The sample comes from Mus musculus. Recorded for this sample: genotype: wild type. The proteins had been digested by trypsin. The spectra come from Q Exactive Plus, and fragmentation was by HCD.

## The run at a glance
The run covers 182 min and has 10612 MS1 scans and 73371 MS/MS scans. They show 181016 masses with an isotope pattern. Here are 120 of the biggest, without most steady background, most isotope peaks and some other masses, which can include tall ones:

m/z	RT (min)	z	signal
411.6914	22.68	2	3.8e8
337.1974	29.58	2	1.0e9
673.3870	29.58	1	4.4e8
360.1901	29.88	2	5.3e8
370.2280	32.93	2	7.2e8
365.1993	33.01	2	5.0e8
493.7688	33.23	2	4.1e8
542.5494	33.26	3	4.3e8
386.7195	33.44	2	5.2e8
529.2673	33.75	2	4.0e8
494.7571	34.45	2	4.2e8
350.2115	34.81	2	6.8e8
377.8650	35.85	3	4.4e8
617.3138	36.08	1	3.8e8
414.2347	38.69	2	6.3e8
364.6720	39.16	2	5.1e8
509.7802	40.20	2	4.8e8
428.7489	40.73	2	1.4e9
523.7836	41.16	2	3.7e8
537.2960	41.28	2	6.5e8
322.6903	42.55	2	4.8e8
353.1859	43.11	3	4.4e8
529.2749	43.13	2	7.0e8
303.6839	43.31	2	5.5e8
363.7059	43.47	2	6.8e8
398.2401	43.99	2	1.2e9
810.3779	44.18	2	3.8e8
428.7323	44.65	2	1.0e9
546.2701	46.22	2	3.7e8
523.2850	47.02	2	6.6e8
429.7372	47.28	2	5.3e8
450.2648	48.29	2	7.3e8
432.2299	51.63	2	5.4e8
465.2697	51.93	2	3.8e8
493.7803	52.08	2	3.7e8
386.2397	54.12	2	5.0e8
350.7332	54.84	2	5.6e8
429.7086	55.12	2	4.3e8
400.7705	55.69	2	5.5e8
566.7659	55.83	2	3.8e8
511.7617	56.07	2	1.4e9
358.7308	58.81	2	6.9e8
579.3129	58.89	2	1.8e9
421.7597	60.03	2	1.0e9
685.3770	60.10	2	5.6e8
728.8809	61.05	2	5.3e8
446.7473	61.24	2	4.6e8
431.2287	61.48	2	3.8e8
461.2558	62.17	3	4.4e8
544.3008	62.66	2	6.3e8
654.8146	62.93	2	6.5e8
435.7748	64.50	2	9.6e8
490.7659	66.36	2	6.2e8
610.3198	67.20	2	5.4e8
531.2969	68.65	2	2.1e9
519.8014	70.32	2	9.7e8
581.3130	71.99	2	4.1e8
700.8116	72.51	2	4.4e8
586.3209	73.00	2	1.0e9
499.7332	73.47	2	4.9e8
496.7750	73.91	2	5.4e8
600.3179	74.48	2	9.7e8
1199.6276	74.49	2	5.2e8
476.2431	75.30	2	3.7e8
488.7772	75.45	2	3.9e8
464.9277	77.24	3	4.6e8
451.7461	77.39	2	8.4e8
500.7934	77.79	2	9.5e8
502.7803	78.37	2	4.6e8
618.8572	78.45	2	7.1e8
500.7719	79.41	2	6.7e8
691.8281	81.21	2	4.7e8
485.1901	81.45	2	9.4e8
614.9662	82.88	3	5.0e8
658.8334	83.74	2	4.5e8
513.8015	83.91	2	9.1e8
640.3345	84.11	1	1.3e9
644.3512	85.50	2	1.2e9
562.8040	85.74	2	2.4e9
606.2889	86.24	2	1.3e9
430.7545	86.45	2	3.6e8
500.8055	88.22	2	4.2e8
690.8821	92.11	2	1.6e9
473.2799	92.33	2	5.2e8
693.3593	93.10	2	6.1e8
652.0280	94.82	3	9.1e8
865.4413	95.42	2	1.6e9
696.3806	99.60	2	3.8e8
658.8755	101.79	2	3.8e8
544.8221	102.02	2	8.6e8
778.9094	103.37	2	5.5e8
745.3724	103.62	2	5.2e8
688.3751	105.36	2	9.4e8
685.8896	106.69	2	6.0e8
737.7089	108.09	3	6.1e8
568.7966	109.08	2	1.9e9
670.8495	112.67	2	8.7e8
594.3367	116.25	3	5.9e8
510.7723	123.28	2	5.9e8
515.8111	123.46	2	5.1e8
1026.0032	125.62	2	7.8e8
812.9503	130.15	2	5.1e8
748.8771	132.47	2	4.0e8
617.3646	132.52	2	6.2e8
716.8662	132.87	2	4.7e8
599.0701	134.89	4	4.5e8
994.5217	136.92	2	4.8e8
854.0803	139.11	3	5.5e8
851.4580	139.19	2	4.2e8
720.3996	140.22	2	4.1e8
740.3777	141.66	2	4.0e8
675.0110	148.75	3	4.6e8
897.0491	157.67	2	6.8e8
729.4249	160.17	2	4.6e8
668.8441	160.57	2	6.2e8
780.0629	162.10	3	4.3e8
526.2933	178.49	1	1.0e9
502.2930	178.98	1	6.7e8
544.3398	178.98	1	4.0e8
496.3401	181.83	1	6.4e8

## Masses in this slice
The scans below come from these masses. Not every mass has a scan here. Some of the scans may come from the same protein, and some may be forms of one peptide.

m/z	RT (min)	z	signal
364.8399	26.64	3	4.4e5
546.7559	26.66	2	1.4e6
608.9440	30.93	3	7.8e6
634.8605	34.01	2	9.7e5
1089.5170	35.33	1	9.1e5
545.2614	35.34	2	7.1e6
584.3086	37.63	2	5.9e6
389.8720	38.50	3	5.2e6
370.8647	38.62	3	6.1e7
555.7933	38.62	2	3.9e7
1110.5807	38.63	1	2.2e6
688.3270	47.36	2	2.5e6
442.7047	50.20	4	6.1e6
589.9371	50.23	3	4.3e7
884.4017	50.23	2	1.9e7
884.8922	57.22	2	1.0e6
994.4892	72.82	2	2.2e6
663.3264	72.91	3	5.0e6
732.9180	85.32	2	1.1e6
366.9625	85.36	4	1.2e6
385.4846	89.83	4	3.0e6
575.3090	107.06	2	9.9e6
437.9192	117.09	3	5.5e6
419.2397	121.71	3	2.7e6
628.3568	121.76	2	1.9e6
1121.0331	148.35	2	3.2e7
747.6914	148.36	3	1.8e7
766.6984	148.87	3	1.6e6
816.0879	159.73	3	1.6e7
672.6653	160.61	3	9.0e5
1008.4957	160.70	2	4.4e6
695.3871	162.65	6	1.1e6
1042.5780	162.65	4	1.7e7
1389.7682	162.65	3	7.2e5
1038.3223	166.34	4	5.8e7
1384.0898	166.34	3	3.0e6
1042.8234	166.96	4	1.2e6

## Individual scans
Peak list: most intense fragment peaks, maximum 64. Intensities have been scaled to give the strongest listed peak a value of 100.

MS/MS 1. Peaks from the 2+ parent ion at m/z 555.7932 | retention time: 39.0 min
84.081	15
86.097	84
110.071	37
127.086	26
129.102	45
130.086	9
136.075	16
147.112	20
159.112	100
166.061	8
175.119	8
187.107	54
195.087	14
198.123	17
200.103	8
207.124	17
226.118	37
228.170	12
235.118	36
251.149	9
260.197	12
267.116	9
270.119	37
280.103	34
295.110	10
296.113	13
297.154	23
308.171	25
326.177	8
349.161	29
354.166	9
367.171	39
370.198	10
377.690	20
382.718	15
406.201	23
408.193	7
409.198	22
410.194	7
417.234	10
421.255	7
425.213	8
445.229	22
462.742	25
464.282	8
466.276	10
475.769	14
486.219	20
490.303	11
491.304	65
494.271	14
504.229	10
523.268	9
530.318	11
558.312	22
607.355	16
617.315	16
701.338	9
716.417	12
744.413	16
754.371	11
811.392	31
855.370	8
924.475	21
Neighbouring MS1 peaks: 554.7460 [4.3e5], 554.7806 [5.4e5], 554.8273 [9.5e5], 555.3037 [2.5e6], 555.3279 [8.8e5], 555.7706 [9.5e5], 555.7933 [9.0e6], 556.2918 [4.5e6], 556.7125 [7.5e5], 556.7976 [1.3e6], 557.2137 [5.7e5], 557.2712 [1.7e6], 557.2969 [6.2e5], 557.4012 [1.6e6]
Peak assignments: 270.119 (y3); 367.171 (y4); 504.229 (y5); 617.315 (y6); 754.371 (y7); 377.690 (y7++); 811.392 (y8); 406.201 (y8++); 924.475 (y9); 462.742 (y9++); 187.107 (b2); 494.271 (b5); 607.355 (b6); 744.413 (b7); 349.161 (y4-H2O); 159.112 (a2); 466.276 (a5); 716.417 (a7); 195.087 (GH internal); 207.124 (HP-CO internal); 235.118 (HP internal); 251.149 (HL internal); 308.171 (IGH internal); 421.255 (IGHL internal); 445.229 (GHLH internal); 86.097 (L/I immonium); 110.071 (H immonium)
Sequences that fit:
- SVIGHLHPHGG [99%]

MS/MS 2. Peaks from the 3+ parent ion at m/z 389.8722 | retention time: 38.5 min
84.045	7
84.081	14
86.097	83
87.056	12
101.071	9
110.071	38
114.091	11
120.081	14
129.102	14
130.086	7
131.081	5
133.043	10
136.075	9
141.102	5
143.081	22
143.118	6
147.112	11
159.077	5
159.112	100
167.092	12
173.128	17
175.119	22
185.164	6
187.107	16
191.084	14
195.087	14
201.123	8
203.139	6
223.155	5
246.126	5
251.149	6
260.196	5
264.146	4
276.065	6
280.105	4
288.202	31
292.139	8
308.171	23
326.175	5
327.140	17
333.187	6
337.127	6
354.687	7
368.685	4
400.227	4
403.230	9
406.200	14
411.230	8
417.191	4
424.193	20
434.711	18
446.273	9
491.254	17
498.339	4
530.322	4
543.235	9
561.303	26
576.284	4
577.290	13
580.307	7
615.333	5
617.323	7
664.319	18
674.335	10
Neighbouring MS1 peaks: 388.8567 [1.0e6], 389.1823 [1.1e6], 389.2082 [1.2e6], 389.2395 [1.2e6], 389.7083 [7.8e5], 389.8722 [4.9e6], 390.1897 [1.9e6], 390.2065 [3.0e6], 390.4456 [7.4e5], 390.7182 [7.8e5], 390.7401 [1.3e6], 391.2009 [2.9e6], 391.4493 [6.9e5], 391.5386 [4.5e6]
Against scan 1, the neutral mass is about 57.02 Da heavier. Recurring here: scan 1's b2. Moved by the same mass, divided by the ion's charge: that scan's y3 to 327.140, y4 to 424.193, y6 to 674.335, y7++ to 406.200, y8++ to 434.711.
Peak assignments: 327.140 (y3); 424.193 (y4); 674.335 (y6); 406.200 (y7++); 434.711 (y8++); 491.254 (y9++); 187.107 (b2); 159.112 (a2); 308.171 (IGH internal); 86.097 (L/I immonium); 110.071 (H immonium)
Sequences that fit:
- SVIGHLHPH[Carbamidomethyl]GG [70%]

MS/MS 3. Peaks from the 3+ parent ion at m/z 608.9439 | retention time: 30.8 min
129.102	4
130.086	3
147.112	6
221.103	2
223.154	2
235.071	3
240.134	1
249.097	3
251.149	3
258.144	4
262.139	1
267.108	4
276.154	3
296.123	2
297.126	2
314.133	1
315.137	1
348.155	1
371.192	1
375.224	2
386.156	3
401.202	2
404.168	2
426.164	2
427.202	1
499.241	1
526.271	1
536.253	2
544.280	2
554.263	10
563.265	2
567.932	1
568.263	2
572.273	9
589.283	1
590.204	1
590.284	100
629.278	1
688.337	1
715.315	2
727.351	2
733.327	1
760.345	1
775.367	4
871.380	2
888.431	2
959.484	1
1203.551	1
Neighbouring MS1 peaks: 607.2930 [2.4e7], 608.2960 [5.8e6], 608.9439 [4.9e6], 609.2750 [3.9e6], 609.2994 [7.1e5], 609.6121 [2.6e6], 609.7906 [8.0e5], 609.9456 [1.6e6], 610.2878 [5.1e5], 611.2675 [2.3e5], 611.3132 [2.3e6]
Peak assignments: no ion series assigned
Sequences that fit: unassigned

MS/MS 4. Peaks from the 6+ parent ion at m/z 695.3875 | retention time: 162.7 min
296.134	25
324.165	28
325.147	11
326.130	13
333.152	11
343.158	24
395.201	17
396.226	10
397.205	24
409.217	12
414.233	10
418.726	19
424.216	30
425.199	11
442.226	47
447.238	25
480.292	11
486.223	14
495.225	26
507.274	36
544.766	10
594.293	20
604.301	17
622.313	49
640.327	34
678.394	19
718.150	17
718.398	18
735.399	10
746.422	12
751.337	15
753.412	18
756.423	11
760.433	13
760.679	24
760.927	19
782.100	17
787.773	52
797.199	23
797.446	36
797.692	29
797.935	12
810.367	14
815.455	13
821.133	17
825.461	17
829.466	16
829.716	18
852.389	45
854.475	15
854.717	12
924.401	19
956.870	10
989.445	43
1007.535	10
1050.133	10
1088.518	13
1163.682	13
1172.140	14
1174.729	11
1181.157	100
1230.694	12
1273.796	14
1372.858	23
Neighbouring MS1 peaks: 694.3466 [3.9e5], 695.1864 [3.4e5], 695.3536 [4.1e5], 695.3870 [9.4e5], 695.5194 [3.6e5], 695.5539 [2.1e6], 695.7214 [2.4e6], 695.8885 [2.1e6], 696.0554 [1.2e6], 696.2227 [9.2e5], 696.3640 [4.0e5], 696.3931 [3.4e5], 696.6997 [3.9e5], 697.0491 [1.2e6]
Peak assignments: 507.274 (y5); 622.313 (y6); 751.337 (y7); 852.389 (y8); 989.445 (y9); 495.225 (y9++); 1088.518 (y10); 544.766 (y10++); 594.293 (y11++); 1181.157 (y22++); 787.773 (y22+++); 1230.694 (y23++); 956.870 (y27+++); 343.158 (b3); 442.226 (b4); 640.327 (b6); 753.412 (b7); 854.475 (b8); 604.301 (y6-H2O); 486.223 (y9-H2O++); 1172.140 (y22-H2O++); 325.147 (b3-H2O); 326.130 (b3-NH3); 424.216 (b4-H2O); 425.199 (b4-NH3); 735.399 (b7-H2O); 414.233 (a4); 296.134 (ASH internal); 324.165 (SHV internal); 333.152 (GAFG internal); 395.201 (ASHV internal); 409.217 (LASH internal)
Sequences that fit:
- QVDVPTLTGAFGILASHVPTLQVLRPGLVVVHTEDGTTTK [90%]

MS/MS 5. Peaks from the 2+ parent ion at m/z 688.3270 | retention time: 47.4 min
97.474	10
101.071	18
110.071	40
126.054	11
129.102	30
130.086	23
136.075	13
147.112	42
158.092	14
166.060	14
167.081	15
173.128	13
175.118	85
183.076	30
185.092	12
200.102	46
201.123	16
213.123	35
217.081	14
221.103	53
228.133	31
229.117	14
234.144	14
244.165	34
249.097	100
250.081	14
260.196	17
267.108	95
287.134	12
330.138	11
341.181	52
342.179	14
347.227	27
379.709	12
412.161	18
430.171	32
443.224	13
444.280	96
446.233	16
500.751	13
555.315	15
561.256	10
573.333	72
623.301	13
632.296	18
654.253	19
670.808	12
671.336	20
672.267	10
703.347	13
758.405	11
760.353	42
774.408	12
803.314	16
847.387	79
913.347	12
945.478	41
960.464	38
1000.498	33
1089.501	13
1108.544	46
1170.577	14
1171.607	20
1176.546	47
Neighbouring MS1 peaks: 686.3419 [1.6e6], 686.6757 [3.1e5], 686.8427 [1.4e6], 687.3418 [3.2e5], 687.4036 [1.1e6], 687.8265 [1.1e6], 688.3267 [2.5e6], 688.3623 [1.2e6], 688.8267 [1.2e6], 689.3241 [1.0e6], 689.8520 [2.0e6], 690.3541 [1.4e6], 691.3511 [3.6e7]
Peak assignments: 175.118 (y1); 446.233 (y4); 561.256 (y5); 632.296 (y6); 760.353 (y8); 847.387 (y9); 960.464 (y10); 1089.501 (y11); 1176.546 (y12); 200.102 (b2); 287.134 (b3); 158.092 (y1-NH3); 183.076 (b2-NH3); 101.071 (Q immonium)
Sequences that fit:
- AQSELSGAADEAAR [99%]
Further peaks fit a co-eluting peptide: EHYGNAMQPSIK (2+), giving 147.112 (y1); 260.196 (y2); 267.108 (b2); 347.227 (y3); 430.171 (b3); 444.280 (y4); 672.267 (b6); 803.314 (b7); 945.478 (y9); 1108.544 (y10)

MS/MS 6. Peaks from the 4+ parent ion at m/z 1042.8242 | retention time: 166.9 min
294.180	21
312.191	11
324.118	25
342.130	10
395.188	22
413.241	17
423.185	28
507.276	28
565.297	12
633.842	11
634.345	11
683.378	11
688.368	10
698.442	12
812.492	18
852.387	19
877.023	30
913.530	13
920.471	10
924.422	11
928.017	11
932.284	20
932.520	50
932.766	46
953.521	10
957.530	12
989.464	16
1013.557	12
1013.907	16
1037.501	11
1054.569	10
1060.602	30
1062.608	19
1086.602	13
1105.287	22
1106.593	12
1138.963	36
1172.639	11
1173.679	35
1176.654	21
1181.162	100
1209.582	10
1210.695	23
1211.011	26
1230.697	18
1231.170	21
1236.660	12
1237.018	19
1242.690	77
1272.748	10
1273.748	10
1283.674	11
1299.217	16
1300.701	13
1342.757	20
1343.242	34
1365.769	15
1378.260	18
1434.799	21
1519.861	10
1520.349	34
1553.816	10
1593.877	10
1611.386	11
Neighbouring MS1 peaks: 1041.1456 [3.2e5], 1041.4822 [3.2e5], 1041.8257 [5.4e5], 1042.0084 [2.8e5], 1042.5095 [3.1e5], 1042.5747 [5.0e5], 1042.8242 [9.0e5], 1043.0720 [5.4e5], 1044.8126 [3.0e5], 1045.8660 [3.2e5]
Peak assignments: 507.276 (y5); 852.387 (y8); 989.464 (y9); 1553.816 (y15); 1181.162 (y22++); 1230.697 (y23++); 1299.217 (y24++); 1342.757 (y25++); 1378.260 (y26++); 1434.799 (y27++); 1519.861 (y29++); 1013.557 (y29+++); 1062.608 (y30+++); 1105.287 (y32+++); 1138.963 (y33+++); 1176.654 (y34+++); 1242.690 (y36+++); 1172.639 (y22-NH3++); 294.180 (PTL-H2O internal); 312.191 (PTL internal); 413.241 (PTLT internal)
Sequences that fit:
- QVDVPTLTGAFGILASHVPTLQVLRPGLVVVHTEDGTTTK picked at isotope +1 [75%]
- Q[Deamidated]VDVPTLTGAFGILASHVPTLQVLRPGLVVVHTEDGTTTK [10%]
A deamidated peptide is hard to tell from a heavier isotope of the unmodified one.

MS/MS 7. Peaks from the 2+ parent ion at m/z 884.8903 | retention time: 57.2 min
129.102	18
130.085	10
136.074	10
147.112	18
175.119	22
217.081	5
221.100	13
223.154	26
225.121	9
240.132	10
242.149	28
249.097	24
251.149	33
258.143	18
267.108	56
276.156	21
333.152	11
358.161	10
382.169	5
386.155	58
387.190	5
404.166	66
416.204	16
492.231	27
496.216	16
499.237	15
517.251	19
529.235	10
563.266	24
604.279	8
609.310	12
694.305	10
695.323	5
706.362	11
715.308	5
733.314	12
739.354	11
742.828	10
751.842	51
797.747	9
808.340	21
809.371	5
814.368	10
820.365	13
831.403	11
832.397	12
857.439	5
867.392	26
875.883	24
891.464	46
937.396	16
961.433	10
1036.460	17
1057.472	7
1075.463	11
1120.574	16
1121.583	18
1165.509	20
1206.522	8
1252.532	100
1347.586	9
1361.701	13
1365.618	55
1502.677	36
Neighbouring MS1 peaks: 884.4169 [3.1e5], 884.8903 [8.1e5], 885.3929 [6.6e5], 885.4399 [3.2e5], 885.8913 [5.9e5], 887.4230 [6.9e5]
Peak assignments: 147.112 (y1); 276.156 (y2); 492.231 (y4); 563.266 (y5); 694.305 (y6); 808.340 (y7); 937.396 (y8); 1036.460 (y9); 1165.509 (y10); 1252.532 (y11); 1365.618 (y12); 1502.677 (y13); 751.842 (y13++); 820.365 (y14++); 267.108 (b2); 404.166 (b3); 517.251 (b4); 604.279 (b5); 733.314 (b6); 832.397 (b7); 961.433 (b8); 1075.463 (b9); 1206.522 (b10); 129.102 (y1-H2O); 130.085 (y1-NH3); 258.143 (y2-H2O); 387.190 (y3-H2O); 742.828 (y13-H2O++); 249.097 (b2-H2O); 386.155 (b3-H2O); 499.237 (b4-H2O); 715.308 (b6-H2O); 814.368 (b7-H2O); 1057.472 (b9-H2O); 529.235 (b9-H2O++); 1347.586 (b12-NH3); 875.883 (parent-H2O++); 217.081 (SE internal); 223.154 (HL-CO internal); 251.149 (HL internal); 358.161 (EVQ[Deamidated] internal)
Sequences that fit:
- EHHLSEVQ[Deamidated]NMASEEK [98%]

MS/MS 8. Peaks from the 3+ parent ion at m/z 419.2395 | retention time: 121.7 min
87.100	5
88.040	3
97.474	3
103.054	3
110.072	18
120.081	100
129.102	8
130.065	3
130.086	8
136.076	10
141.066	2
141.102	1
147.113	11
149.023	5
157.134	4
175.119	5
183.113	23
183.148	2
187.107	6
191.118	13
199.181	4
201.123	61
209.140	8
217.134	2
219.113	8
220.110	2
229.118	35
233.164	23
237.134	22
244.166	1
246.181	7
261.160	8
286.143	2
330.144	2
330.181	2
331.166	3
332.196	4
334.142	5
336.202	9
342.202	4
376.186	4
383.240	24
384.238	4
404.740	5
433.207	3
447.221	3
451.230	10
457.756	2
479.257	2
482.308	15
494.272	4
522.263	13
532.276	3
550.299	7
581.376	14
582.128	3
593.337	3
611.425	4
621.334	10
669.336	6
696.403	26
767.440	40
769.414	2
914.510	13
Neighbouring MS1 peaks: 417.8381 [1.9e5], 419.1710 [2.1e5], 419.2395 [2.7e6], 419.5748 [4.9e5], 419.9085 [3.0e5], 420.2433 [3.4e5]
Peak assignments: 147.113 (y1); 246.181 (y2); 383.240 (y3); 482.308 (y4); 581.376 (y5); 696.403 (y6); 767.440 (y7); 914.510 (y8); 457.756 (y8++); 229.118 (b2); 342.202 (b3); 129.102 (y1-H2O); 130.086 (y1-NH3); 201.123 (a2); 191.118 (FA-CO internal); 209.140 (VH-CO internal); 219.113 (FA internal); 233.164 (LF-CO internal); 237.134 (VH internal); 261.160 (LF internal); 332.196 (LFA internal); 334.142 (FAN[Deamidated] internal); 336.202 (VVH internal); 376.186 (DLF internal); 433.207 (FAN[Deamidated]V internal); 447.221 (DLFA internal); 451.230 (N[Deamidated]VVH internal); 88.040 (D immonium); 110.072 (H immonium); 120.081 (F immonium)
Sequences that fit:
- LDLFAN[Deamidated]VVHVK [99%]

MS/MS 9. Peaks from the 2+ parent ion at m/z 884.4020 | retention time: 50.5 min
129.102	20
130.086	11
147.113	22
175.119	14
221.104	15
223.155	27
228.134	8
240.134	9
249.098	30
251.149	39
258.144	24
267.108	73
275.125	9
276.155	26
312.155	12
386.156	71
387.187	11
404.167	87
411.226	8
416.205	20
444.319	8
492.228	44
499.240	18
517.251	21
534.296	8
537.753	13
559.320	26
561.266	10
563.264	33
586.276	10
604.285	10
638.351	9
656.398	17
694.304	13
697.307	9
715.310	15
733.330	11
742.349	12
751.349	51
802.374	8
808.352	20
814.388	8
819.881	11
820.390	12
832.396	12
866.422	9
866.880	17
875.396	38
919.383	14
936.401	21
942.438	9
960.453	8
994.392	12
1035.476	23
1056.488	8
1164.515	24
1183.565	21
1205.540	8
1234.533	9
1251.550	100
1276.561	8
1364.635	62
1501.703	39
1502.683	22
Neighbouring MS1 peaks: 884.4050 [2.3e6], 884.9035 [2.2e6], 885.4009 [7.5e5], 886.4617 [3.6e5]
Relative to scan 7, the neutral mass is about 0.98 Da lighter. The peaks in common include that scan's b6, b7, y1, y2, y4, y5, y6 and y7. Moved by the same mass: that scan's b8 to 960.453, b10 to 1205.540, y8 to 936.401, y9 to 1035.476, y10 to 1164.515.
Peak assignments: 147.113 (y1); 276.155 (y2); 492.228 (y4); 563.264 (y5); 694.304 (y6); 808.352 (y7); 936.401 (y8); 1035.476 (y9); 1164.515 (y10); 1251.550 (y11); 1364.635 (y12); 1501.703 (y13); 751.349 (y13++); 819.881 (y14++); 267.108 (b2); 404.167 (b3); 517.251 (b4); 604.285 (b5); 733.330 (b6); 832.396 (b7); 960.453 (b8); 537.753 (b9++); 1205.540 (b10); 1276.561 (b11); 129.102 (y1-H2O); 130.086 (y1-NH3); 258.144 (y2-H2O); 387.187 (y3-H2O); 919.383 (y8-NH3); 1234.533 (y11-NH3); 742.349 (y13-H2O++); 249.098 (b2-H2O); 386.156 (b3-H2O); 499.240 (b4-H2O); 586.276 (b5-H2O); 715.310 (b6-H2O); 814.388 (b7-H2O); 942.438 (b8-H2O); 1056.488 (b9-H2O); 875.396 (parent-H2O++); 223.155 (HL-CO internal); 228.134 (VQ internal); 251.149 (HL internal); 275.125 (HH internal)
Sequences that fit:
- EHHLSEVQNMASEEK [99%]

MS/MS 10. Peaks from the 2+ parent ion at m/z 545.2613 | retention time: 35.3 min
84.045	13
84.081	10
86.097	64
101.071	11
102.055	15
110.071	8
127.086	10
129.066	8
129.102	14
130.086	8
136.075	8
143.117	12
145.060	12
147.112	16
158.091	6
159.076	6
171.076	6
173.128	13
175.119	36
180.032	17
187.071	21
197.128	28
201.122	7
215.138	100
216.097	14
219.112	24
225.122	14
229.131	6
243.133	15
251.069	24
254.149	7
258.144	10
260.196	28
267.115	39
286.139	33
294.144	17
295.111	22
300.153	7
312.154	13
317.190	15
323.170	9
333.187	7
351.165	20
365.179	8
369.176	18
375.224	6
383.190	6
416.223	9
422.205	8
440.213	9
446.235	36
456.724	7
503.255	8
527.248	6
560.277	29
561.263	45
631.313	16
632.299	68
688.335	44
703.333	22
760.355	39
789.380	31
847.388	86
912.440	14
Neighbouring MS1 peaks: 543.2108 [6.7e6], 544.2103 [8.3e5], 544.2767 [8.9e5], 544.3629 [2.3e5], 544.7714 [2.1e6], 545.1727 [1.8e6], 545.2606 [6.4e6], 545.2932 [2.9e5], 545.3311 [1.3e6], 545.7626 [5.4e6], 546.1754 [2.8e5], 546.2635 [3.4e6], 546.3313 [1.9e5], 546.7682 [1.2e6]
Relative to scan 5, this peptide measures about 286.13 Da lighter. The peaks in common include scan 5's y1, y4, y5, y6, y8 and y9.
Peak assignments: 175.119 (y1); 317.190 (y3); 446.235 (y4); 561.263 (y5); 632.299 (y6); 703.333 (y7); 760.355 (y8); 847.388 (y9); 243.133 (b2); 158.091 (y1-NH3); 229.131 (y2-NH3); 225.122 (b2-H2O); 312.154 (b3-H2O); 369.176 (b4-H2O); 440.213 (b5-H2O); 102.055 (a1); 215.138 (a2); 101.071 (GA-CO internal); 129.066 (GA internal); 145.060 (SG internal); 159.076 (AD-CO internal); 173.128 (LS-CO internal); 187.071 (AD internal); 201.122 (LS internal); 216.097 (SGA internal); 258.144 (LSG internal); 84.045 (E-H2O immonium); 86.097 (L/I immonium)
Sequences that fit:
- ELSGAADEAAR [99%]

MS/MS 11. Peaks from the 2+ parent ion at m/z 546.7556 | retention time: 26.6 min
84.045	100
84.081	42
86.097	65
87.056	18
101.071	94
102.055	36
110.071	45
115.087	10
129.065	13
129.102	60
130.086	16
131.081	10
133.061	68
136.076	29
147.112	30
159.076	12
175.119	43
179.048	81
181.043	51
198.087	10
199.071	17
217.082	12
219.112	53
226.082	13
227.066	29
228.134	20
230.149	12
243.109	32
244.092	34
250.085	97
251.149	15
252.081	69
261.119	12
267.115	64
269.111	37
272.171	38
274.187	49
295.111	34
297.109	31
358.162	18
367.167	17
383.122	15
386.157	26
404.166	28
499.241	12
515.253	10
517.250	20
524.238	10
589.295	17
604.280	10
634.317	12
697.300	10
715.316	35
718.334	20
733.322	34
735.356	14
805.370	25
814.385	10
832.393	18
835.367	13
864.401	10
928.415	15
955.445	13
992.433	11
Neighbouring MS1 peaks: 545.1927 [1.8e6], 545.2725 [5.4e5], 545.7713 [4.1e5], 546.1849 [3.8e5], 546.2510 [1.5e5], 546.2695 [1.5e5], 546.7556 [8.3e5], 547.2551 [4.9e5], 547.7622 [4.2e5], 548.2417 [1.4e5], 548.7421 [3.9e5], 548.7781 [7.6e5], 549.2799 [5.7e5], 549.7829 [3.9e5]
Relative to scan 9, this peptide measures about 675.29 Da lighter. Recurring here: scan 9's b3, b4, b5, b6 and b7. Shifted by that mass: that scan's y7 to 133.061 (y1 here).
Peak assignments: 133.061 (y1); 261.119 (y2); 404.166 (b3); 517.250 (b4); 604.280 (b5); 733.322 (b6); 367.167 (b6++); 832.393 (b7); 243.109 (y2-H2O); 244.092 (y2-NH3); 386.157 (b3-H2O); 499.241 (b4-H2O); 715.316 (b6-H2O); 358.162 (b6-H2O++); 814.385 (b7-H2O); 102.055 (a1); 84.045 (E-H2O immonium); 86.097 (L/I immonium); 87.056 (N immonium); 101.071 (Q immonium); 110.071 (H immonium)
Sequences that fit:
- EHHLSEVQN [99%]

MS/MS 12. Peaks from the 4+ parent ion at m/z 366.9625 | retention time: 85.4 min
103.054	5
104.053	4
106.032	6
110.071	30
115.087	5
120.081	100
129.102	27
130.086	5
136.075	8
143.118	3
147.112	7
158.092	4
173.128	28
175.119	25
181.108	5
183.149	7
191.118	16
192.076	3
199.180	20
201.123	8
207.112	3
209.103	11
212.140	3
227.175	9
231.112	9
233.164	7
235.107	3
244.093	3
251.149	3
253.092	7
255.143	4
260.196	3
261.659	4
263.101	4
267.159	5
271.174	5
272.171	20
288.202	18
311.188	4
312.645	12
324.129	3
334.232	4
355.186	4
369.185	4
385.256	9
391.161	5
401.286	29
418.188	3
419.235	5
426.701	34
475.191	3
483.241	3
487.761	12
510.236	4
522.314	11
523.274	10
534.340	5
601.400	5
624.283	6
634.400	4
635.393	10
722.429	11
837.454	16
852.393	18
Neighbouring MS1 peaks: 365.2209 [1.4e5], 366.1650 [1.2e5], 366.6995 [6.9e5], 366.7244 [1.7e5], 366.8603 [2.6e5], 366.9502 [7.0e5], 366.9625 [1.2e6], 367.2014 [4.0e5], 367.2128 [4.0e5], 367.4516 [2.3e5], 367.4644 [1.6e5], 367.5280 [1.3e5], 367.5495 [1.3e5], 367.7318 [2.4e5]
Peak assignments: 175.119 (y1); 288.202 (y2); 401.286 (y3); 510.236 (b4); 624.283 (b5); 312.645 (b5++); 369.185 (b6++); 852.393 (b7); 426.701 (b7++); 483.241 (b8++); 158.092 (y1-NH3); 271.174 (y2-NH3); 418.188 (b7-NH3++); 110.071 (H immonium)
Sequences that fit:
- TRHN[Deamidated]NLDLVIIR [70%]
- TRHNN[Deamidated]LDLVIIR [25%]
The site of the modification is ambiguous.

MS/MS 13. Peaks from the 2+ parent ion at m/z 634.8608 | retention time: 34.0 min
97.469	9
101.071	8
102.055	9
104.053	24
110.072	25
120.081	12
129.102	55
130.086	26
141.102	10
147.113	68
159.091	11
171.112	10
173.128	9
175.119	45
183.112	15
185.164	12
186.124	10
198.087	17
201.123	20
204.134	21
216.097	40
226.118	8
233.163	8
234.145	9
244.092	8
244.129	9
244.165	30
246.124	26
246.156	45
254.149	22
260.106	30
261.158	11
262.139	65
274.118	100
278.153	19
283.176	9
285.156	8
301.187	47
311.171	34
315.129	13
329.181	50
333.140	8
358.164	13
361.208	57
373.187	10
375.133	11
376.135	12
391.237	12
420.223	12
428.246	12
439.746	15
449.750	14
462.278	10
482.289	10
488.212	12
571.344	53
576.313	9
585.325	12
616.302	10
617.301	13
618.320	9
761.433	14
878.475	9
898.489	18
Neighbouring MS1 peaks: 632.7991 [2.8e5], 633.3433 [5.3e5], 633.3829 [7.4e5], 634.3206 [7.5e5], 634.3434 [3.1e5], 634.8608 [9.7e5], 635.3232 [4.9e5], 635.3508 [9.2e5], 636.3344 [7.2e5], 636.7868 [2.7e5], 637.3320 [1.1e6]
Peak assignments: 147.113 (y1); 278.153 (y2); 391.237 (y3); 576.313 (y5); 761.433 (y6); 898.489 (y7); 449.750 (y7++); 585.325 (y10++); 201.123 (b2); 878.475 (b8); 439.746 (b8++); 129.102 (y1-H2O); 130.086 (y1-NH3); 183.112 (b2-H2O); 254.149 (b3-H2O); 173.128 (a2); 244.165 (a3); 104.053 (M immonium); 110.072 (H immonium)
Sequences that fit:
- VTAVHK[Carbamidomethyl]ANIMK [70%]

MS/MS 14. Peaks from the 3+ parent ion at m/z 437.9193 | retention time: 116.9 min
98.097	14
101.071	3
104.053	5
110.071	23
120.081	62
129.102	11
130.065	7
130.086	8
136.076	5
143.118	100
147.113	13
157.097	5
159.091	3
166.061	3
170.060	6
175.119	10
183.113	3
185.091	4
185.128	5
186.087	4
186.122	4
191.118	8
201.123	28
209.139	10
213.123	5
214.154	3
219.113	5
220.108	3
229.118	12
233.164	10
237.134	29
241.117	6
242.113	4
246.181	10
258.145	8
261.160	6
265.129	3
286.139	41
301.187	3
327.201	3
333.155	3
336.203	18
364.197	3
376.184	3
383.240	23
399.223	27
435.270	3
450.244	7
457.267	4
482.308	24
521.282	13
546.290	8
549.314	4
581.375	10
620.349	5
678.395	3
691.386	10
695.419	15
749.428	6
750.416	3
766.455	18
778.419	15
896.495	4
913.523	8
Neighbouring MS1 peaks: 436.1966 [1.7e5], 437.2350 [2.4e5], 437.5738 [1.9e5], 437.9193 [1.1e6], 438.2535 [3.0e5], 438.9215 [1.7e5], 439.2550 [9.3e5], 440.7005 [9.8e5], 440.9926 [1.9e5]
Relative to scan 8, the neutral mass is about 56.04 Da heavier. Shared peaks include that scan's y1, y2, y3, y4 and y5.
Peak assignments: 147.113 (y1); 246.181 (y2); 383.240 (y3); 482.308 (y4); 581.375 (y5); 695.419 (y6); 766.455 (y7); 913.523 (y8); 457.267 (y8++); 286.139 (b2); 399.223 (b3); 546.290 (b4); 129.102 (y1-H2O); 130.086 (y1-NH3); 678.395 (y6-NH3); 749.428 (y7-NH3); 896.495 (y8-NH3); 143.118 (a1); 258.145 (a2); 186.087 (AN internal); 191.118 (FA-CO internal); 201.123 (DL-CO internal); 209.139 (VH-CO internal); 219.113 (FA internal); 229.118 (DL internal); 233.164 (LF-CO internal); 237.134 (VH internal); 261.160 (LF internal); 333.155 (FAN internal); 336.203 (VVH internal); 376.184 (DLF internal); 435.270 (VVHV internal); 450.244 (NVVH internal); 110.071 (H immonium); 120.081 (F immonium)
Sequences that fit:
- [Carbamidomethyl]-LDLFANVVHVK [70%]

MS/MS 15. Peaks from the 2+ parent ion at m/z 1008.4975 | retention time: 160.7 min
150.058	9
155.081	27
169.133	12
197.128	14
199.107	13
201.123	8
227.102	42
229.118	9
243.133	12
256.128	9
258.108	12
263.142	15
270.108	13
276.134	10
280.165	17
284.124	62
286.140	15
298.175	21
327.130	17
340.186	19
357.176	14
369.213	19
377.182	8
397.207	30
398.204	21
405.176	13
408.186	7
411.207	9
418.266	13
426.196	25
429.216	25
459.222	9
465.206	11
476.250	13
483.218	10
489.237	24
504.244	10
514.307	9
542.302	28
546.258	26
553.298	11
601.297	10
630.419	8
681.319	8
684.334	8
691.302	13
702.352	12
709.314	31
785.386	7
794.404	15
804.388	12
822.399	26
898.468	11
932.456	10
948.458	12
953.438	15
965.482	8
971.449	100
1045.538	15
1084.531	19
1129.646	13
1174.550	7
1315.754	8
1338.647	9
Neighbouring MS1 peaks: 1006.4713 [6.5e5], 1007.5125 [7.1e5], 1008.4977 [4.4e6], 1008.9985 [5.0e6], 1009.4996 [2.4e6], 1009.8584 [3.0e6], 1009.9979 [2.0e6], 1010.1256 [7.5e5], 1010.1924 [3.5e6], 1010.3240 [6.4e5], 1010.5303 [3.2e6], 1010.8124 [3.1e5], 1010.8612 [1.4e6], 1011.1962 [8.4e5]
Peak assignments: 150.058 (y1); 263.142 (y2); 489.237 (y4); 546.258 (y5); 702.352 (y7); 971.449 (y10); 1084.531 (y11); 229.118 (b2); 286.140 (b3); 357.176 (b4); 504.244 (b5); 601.297 (b6); 932.456 (b9); 1045.538 (b10); 684.334 (y7-H2O); 953.438 (y10-H2O); 201.123 (a2); 476.250 (a5); 258.108 (EGA internal); 270.108 (PGD internal); 276.134 (GAF internal); 280.165 (PVT-H2O internal); 284.124 (GPE internal); 298.175 (PVT internal); 327.130 (PGDG internal); 340.186 (PEL internal); 397.207 (GPEL internal); 405.176 (EGAF internal); 426.196 (PGDGV internal); 429.216 (PVTM internal); 483.218 (PGDGVG internal); 542.302 (PVTML internal)
Sequences that fit:
- VEGAFPVTMLPGDGVGPELM [99%]

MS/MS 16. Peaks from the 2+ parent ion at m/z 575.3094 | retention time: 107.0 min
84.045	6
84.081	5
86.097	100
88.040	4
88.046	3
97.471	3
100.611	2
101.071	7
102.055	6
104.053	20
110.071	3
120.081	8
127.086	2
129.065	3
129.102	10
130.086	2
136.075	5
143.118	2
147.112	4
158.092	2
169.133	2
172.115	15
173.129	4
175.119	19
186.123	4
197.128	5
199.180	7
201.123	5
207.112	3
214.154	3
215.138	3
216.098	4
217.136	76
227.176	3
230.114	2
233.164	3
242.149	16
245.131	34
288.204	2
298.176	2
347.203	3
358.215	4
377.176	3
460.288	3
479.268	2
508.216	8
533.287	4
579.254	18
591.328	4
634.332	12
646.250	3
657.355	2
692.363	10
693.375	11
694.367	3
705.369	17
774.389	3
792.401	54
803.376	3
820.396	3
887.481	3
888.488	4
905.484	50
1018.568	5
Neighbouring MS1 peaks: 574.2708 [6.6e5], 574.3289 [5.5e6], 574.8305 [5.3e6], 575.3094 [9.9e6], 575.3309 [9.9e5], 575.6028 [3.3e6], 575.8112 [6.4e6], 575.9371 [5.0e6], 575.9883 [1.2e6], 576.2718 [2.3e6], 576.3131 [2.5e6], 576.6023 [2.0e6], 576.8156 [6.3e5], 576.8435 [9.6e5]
Peak assignments: 175.119 (y1); 288.204 (y2); 533.287 (y4); 634.332 (y5); 705.369 (y6); 792.401 (y7); 905.484 (y8); 1018.568 (y9); 245.131 (b2); 358.215 (b3); 158.092 (y1-NH3); 774.389 (y7-H2O); 887.481 (y8-H2O); 217.136 (a2); 173.129 (LS-CO internal); 199.180 (LL-CO internal); 201.123 (LS internal); 216.098 (TN internal); 227.176 (LL internal); 86.097 (L/I immonium); 104.053 (M immonium); 888.488 (y8-H2O iso1)
Sequences that fit:
- MLLSATNMLR [99%]

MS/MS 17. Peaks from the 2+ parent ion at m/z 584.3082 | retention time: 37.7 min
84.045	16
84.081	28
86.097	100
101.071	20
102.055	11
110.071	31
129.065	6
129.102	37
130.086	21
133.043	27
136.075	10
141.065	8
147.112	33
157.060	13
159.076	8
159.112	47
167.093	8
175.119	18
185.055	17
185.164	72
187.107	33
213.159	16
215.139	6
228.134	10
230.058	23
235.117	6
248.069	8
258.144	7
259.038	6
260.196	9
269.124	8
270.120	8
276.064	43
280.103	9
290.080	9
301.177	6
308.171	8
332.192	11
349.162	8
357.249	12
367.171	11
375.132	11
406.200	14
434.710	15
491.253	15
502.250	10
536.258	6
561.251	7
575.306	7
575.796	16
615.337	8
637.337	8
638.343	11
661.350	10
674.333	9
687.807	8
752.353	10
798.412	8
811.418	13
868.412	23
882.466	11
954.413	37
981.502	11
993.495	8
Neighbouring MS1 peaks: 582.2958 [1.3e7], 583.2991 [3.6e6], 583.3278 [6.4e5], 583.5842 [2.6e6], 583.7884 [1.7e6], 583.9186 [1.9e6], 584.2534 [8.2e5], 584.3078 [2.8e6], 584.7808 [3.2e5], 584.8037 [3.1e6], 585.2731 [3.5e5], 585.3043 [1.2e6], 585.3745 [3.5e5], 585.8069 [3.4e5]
Compared with scan 1, the neutral mass is about 57.03 Da heavier. Shared peaks include that scan's b2, y3 and y4. Moved by the same mass, divided by the ion's charge: that scan's y5 to 561.251, y6 to 674.333, y7++ to 406.200, y8 to 868.412, y8++ to 434.710.
Peak assignments: 270.120 (y3); 367.171 (y4); 561.251 (y5); 674.333 (y6); 406.200 (y7++); 868.412 (y8); 434.710 (y8++); 981.502 (y9); 491.253 (y9++); 187.107 (b2); 349.162 (y4-H2O); 159.112 (a2); 308.171 (IGH internal); 502.250 (GHLH[Carbamidomethyl] internal); 86.097 (L/I immonium); 110.071 (H immonium)
Sequences that fit:
- SVIGHLH[Carbamidomethyl]PHGG [90%]

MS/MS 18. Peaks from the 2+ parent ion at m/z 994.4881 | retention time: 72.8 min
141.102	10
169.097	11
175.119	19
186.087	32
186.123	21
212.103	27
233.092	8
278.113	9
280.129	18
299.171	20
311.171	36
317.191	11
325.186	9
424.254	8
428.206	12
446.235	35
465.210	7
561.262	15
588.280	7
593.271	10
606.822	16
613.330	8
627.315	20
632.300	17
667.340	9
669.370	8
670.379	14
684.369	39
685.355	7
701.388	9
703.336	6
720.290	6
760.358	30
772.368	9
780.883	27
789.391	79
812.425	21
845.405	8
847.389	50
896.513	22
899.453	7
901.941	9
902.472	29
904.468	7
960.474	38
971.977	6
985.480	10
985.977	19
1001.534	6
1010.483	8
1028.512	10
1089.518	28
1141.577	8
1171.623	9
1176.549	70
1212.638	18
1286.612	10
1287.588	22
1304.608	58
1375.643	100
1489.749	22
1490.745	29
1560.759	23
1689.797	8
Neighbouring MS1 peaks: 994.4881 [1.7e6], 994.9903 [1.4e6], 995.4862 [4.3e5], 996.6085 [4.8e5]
Compared with scan 5, the neutral mass is about 612.32 Da heavier. Recurring here: scan 5's y4, y5, y6, y8, y9, y10, y11 and y12. Shifted by that mass: that scan's b2 to 812.425 (b7 here), b3 to 899.453 (b8 here).
Peak assignments: 175.119 (y1); 317.191 (y3); 446.235 (y4); 561.262 (y5); 632.300 (y6); 703.336 (y7); 760.358 (y8); 847.389 (y9); 960.474 (y10); 1089.518 (y11); 1176.549 (y12); 1304.608 (y13); 1375.643 (y14); 1560.759 (y15); 780.883 (y15++); 1689.797 (y16); 845.405 (y16++); 901.941 (y17++); 186.087 (b2); 299.171 (b3); 613.330 (b5); 684.369 (b6); 812.425 (b7); 899.453 (b8); 1141.577 (b10); 1287.588 (y13-NH3); 772.368 (y15-NH3++); 667.340 (b6-NH3); 1010.483 (b9-H2O); 985.480 (parent-H2O++); 985.977 (parent-NH3++)
Sequences that fit:
- ANLEK[Carbamidomethyl]AQSELSGAADEAAR [90%]

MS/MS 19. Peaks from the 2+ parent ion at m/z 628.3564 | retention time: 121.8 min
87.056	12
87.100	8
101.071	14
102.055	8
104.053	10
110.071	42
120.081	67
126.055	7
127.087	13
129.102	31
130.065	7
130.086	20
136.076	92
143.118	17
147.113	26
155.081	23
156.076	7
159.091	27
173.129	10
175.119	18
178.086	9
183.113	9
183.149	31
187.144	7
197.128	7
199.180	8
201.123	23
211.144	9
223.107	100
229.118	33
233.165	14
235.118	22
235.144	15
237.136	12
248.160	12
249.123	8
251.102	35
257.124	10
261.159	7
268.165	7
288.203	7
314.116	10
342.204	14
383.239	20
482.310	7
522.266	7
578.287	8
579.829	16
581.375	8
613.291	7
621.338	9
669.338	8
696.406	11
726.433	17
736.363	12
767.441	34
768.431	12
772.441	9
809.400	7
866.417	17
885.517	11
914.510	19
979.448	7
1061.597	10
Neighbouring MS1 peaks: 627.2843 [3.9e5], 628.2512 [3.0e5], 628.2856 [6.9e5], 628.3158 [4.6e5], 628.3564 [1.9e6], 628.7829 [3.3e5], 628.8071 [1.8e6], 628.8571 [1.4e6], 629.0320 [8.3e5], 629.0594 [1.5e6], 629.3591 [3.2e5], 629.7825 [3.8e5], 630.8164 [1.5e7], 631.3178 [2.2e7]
Same neutral mass as scan 8, at another charge and at about the same time. The peaks in common include scan 8's b3, y1, y3, y4, y5, y6, y7 and y8.
Peak assignments: 147.113 (y1); 383.239 (y3); 482.310 (y4); 581.375 (y5); 696.406 (y6); 767.441 (y7); 914.510 (y8); 229.118 (b2); 342.204 (b3); 129.102 (y1-H2O); 130.086 (y1-NH3); 201.123 (a2); 110.071 (H immonium); 120.081 (F immonium)
Sequences that fit:
- LDLFAN[Deamidated]VVHVK [99%]

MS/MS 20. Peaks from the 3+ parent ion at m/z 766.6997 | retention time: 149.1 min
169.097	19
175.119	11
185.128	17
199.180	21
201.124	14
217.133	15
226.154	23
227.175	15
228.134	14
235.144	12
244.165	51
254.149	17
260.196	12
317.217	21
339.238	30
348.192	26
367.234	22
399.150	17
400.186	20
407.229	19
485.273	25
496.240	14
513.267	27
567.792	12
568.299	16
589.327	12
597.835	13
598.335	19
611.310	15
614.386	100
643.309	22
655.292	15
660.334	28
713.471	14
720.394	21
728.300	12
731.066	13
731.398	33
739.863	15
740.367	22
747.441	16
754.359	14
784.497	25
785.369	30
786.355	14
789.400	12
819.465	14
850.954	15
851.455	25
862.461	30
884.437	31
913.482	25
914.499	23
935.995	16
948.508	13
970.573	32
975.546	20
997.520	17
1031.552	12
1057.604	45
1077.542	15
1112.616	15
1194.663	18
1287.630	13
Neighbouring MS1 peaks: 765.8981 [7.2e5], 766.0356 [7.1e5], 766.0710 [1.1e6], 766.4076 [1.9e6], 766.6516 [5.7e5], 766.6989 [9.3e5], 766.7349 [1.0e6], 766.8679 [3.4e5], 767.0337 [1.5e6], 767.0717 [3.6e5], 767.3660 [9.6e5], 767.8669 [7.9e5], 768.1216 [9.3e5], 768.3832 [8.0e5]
Peak assignments: 244.165 (y2); 407.229 (y3); 720.394 (y6); 819.465 (y7); 948.508 (y8); 1077.542 (y9); 228.134 (b2); 400.186 (b4); 513.267 (b5); 660.334 (b6); 226.154 (y2-H2O); 485.273 (a5)
Sequences that fit:
- [Carbamidomethyl]-LGDGLFLQC[Carbamidomethyl]C[Carbamidomethyl]EEVAELYPK [70%]

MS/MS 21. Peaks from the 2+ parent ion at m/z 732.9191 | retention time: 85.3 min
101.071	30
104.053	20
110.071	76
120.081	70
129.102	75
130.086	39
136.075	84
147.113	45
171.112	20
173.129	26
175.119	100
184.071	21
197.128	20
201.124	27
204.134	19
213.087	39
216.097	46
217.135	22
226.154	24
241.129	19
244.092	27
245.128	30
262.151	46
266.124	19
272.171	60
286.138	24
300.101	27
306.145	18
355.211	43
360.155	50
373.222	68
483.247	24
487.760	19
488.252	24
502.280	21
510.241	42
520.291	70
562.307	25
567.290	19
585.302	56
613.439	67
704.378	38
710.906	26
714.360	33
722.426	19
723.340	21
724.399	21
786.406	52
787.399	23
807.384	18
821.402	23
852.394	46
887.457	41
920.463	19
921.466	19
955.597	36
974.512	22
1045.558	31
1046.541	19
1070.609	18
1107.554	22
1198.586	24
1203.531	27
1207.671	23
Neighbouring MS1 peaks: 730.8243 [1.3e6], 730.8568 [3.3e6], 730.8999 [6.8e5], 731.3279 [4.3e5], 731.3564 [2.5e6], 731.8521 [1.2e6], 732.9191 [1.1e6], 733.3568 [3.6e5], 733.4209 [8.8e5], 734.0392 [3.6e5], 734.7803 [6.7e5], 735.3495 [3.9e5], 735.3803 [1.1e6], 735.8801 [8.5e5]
Peak assignments: 175.119 (y1); 613.439 (y5); 955.597 (y8); 1070.609 (y9); 1207.671 (y10); 510.241 (b4); 852.394 (b7); 483.247 (b8++); 241.129 (b2-NH3); 1046.541 (b9-H2O); 724.399 (parent-NH3++); 110.071 (H immonium)
Sequences that fit:
- TRHN[Deamidated]NLDLVIIR [99%]

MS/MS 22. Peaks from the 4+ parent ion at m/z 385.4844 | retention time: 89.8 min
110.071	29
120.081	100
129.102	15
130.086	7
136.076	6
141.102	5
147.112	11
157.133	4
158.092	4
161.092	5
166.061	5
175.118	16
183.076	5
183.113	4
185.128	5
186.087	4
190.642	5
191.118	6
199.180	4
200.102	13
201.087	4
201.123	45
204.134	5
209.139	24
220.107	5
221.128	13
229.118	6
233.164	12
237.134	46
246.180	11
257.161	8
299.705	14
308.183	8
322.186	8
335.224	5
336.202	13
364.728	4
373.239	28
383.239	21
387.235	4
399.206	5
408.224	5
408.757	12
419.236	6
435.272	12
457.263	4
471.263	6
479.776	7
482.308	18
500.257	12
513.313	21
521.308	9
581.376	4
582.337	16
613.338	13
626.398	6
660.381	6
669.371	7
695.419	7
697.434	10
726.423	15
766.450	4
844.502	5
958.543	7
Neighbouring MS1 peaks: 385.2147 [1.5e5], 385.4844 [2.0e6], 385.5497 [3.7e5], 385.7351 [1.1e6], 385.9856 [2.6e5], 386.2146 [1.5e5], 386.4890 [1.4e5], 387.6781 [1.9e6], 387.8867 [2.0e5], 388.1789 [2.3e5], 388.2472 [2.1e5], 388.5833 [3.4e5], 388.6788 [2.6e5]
Against scan 19, this peptide measures about 283.21 Da heavier. Shared peaks include scan 19's y1, y3, y4 and y5.
Peak assignments: 147.112 (y1); 246.180 (y2); 383.239 (y3); 482.308 (y4); 581.376 (y5); 695.419 (y6); 766.450 (y7); 457.263 (y8++); 513.313 (b4); 257.161 (b4++); 626.398 (b5); 387.235 (b6++); 844.502 (b7); 958.543 (b8); 479.776 (b8++); 129.102 (y1-H2O); 130.086 (y1-NH3); 190.642 (b3-H2O++); 471.263 (b8-NH3++); 336.202 (VVH internal); 435.272 (VVHV internal); 110.071 (H immonium); 120.081 (F immonium)
Sequences that fit:
- RKLDLFANVVHVK [99%]

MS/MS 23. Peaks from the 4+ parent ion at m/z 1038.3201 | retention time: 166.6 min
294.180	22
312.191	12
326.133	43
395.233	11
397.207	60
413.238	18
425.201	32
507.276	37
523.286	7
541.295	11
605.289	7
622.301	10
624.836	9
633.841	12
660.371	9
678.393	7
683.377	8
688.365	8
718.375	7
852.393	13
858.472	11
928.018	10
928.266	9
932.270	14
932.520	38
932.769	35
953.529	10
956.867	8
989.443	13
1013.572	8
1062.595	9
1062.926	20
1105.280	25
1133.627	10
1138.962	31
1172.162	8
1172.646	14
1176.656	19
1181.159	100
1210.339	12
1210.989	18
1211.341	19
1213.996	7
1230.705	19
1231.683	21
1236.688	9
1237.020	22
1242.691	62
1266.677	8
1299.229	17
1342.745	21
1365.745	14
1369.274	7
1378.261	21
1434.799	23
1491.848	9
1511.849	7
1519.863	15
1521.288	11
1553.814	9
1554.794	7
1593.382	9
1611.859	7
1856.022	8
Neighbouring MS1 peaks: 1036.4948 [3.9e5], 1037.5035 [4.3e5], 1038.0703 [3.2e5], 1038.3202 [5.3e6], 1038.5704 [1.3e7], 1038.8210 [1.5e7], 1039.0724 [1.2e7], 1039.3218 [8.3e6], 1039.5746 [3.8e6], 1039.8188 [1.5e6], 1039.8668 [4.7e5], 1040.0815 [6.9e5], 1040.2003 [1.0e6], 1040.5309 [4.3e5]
Against scan 4, this peptide measures about 17.03 Da lighter. Shared peaks include scan 4's y5, y6, y8, y9, y22++, y23++ and y27+++. Moved by the same mass: scan 4's b3 to 326.133, b4 to 425.201.
Peak assignments: 507.276 (y5); 622.301 (y6); 852.393 (y8); 989.443 (y9); 1181.159 (y22++); 1230.705 (y23++); 1342.745 (y25++); 1378.261 (y26++); 1434.799 (y27++); 956.867 (y27+++); 1519.863 (y29++); 1013.572 (y29+++); 1593.382 (y30++); 1062.595 (y30+++); 1105.280 (y32+++); 1138.962 (y33+++); 1176.656 (y34+++); 1210.339 (y35+++); 1242.691 (y36+++); 326.133 (b3); 425.201 (b4); 1553.814 (b16); 1299.229 (b25++); 1172.162 (y22-H2O++); 1172.646 (y22-NH3++); 605.289 (b6-H2O); 718.375 (b7-H2O); 397.207 (a4); 294.180 (PTL-H2O internal); 312.191 (PTL internal); 413.238 (PTLT internal); 541.295 (PTLTGA internal); 1062.926 (y30+++ iso1)
Sequences that fit:
- [Gln->pyro-Glu]-QVDVPTLTGAFGILASHVPTLQVLRPGLVVVHTEDGTTTK [90%]

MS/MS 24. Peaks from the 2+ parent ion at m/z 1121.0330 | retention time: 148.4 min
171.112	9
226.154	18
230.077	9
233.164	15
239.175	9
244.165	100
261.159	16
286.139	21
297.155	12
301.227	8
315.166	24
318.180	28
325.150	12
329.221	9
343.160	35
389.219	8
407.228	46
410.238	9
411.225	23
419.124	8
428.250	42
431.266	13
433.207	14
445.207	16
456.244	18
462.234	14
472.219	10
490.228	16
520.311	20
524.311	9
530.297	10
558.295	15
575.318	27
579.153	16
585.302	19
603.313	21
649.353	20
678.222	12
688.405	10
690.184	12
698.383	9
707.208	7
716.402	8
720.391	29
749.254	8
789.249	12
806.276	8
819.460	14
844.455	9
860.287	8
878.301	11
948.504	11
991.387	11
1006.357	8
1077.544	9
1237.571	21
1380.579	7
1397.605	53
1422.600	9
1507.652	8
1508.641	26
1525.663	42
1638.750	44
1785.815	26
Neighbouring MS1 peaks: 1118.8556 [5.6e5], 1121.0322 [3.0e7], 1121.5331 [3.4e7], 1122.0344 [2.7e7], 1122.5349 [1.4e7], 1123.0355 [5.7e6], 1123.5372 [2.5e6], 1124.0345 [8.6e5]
Peak assignments: 244.165 (y2); 407.228 (y3); 520.311 (y4); 649.353 (y5); 720.391 (y6); 819.460 (y7); 948.504 (y8); 1077.544 (y9); 1237.571 (y10); 1397.605 (y11); 1525.663 (y12); 1638.750 (y13); 1785.815 (y14); 171.112 (b2); 286.139 (b3); 343.160 (b4); 456.244 (b5); 603.313 (b6); 716.402 (b7); 844.455 (b8); 1422.600 (b12); 226.154 (y2-H2O); 389.219 (y3-H2O); 1380.579 (y11-NH3); 1507.652 (y12-H2O); 1508.641 (y12-NH3); 325.150 (b4-H2O); 585.302 (b6-H2O); 698.383 (b7-H2O); 315.166 (a4); 428.250 (a5); 575.318 (a6); 688.405 (a7); 230.077 (GDG internal); 233.164 (LF-CO internal); 261.159 (LF internal); 318.180 (GLF internal); 419.124 (C[Carbamidomethyl]EE internal); 431.266 (GLFL internal); 433.207 (DGLF internal); 579.153 (C[Carbamidomethyl]C[Carbamidomethyl]EE internal)
Sequences that fit:
- LGDGLFLQC[Carbamidomethyl]C[Carbamidomethyl]EEVAELYPK [99%]

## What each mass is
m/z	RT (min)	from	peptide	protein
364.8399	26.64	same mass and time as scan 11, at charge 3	EHHLSEVQN	Idh3b
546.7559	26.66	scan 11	EHHLSEVQN	Idh3b
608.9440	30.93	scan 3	no label	-
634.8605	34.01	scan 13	VTAVHK[Carbamidomethyl]ANIMK (uncertain)	Idh3b, if the peptide is right
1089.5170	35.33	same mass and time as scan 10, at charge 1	ELSGAADEAAR	Atp5f1d
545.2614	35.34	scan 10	ELSGAADEAAR	Atp5f1d
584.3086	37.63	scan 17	SVIGHLH[Carbamidomethyl]PHGG	Idh3b
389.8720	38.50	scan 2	SVIGHLHPH[Carbamidomethyl]GG (uncertain)	Idh3b, if the peptide is right
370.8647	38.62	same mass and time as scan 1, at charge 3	SVIGHLHPHGG	Idh3b
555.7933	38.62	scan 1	SVIGHLHPHGG	Idh3b
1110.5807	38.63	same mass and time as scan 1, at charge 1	SVIGHLHPHGG	Idh3b
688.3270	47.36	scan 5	AQSELSGAADEAAR	Atp5f1d
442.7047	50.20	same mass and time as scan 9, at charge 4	EHHLSEVQNMASEEK	Idh3b
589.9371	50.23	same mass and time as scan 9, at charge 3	EHHLSEVQNMASEEK	Idh3b
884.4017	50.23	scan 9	EHHLSEVQNMASEEK	Idh3b
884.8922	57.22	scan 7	EHHLSEVQ[Deamidated]NMASEEK	Idh3b
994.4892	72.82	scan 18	ANLEK[Carbamidomethyl]AQSELSGAADEAAR	Atp5f1d
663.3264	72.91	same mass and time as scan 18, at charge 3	ANLEK[Carbamidomethyl]AQSELSGAADEAAR	Atp5f1d
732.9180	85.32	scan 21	TRHN[Deamidated]NLDLVIIR	Idh3b
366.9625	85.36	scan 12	TRHN[Deamidated]NLDLVIIR (site uncertain)	Idh3b
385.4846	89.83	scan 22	RKLDLFANVVHVK	Idh3b
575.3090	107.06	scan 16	MLLSATNMLR	Idh3b
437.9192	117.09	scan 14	[Carbamidomethyl]-LDLFANVVHVK (uncertain)	Idh3b, if the peptide is right
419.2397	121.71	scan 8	LDLFAN[Deamidated]VVHVK	Idh3b
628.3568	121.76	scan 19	LDLFAN[Deamidated]VVHVK	Idh3b
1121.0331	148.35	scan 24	LGDGLFLQC[Carbamidomethyl]C[Carbamidomethyl]EEVAELYPK	Idh3b
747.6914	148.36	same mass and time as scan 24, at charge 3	LGDGLFLQC[Carbamidomethyl]C[Carbamidomethyl]EEVAELYPK	Idh3b
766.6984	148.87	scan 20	[Carbamidomethyl]-LGDGLFLQC[Carbamidomethyl]C[Carbamidomethyl]EEVAELYPK (uncertain)	Idh3b, if the peptide is right
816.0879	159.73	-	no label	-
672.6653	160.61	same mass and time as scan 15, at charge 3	VEGAFPVTMLPGDGVGPELM	Idh3b
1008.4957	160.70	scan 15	VEGAFPVTMLPGDGVGPELM	Idh3b
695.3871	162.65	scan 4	QVDVPTLTGAFGILASHVPTLQVLRPGLVVVHTEDGTTTK	Atp5f1d
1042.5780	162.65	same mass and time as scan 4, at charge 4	QVDVPTLTGAFGILASHVPTLQVLRPGLVVVHTEDGTTTK	Atp5f1d
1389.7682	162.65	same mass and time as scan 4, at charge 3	QVDVPTLTGAFGILASHVPTLQVLRPGLVVVHTEDGTTTK	Atp5f1d
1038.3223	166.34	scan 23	[Gln->pyro-Glu]-QVDVPTLTGAFGILASHVPTLQVLRPGLVVVHTEDGTTTK	Atp5f1d
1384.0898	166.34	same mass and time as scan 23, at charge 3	[Gln->pyro-Glu]-QVDVPTLTGAFGILASHVPTLQVLRPGLVVVHTEDGTTTK	Atp5f1d
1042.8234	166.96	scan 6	QVDVPTLTGAFGILASHVPTLQVLRPGLVVVHTEDGTTTK picked at isotope +1 (uncertain)	Atp5f1d

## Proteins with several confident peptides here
- Scans 1, 7, 8, 9, 11, 12, 15, 16, 17, 19, 21, 22 and 24: 9 peptides of Isocitrate dehydrogenase [NAD] subunit, mitochondrial (Idh3b, Q91VA7). These scans cover residues 44-63, 81-95, 133-145, 152-163, 223-241, 324-333 and 374-384 of its 384 residues. Scans 2, 13, 14 and 20 may belong here too.
- Scans 4, 5, 6, 10, 18 and 23: 4 peptides of ATP synthase F(1) complex subunit delta, mitochondrial (Atp5f1d, Q9D3D9). These scans cover residues 57-96 and 132-150 of its 168 residues.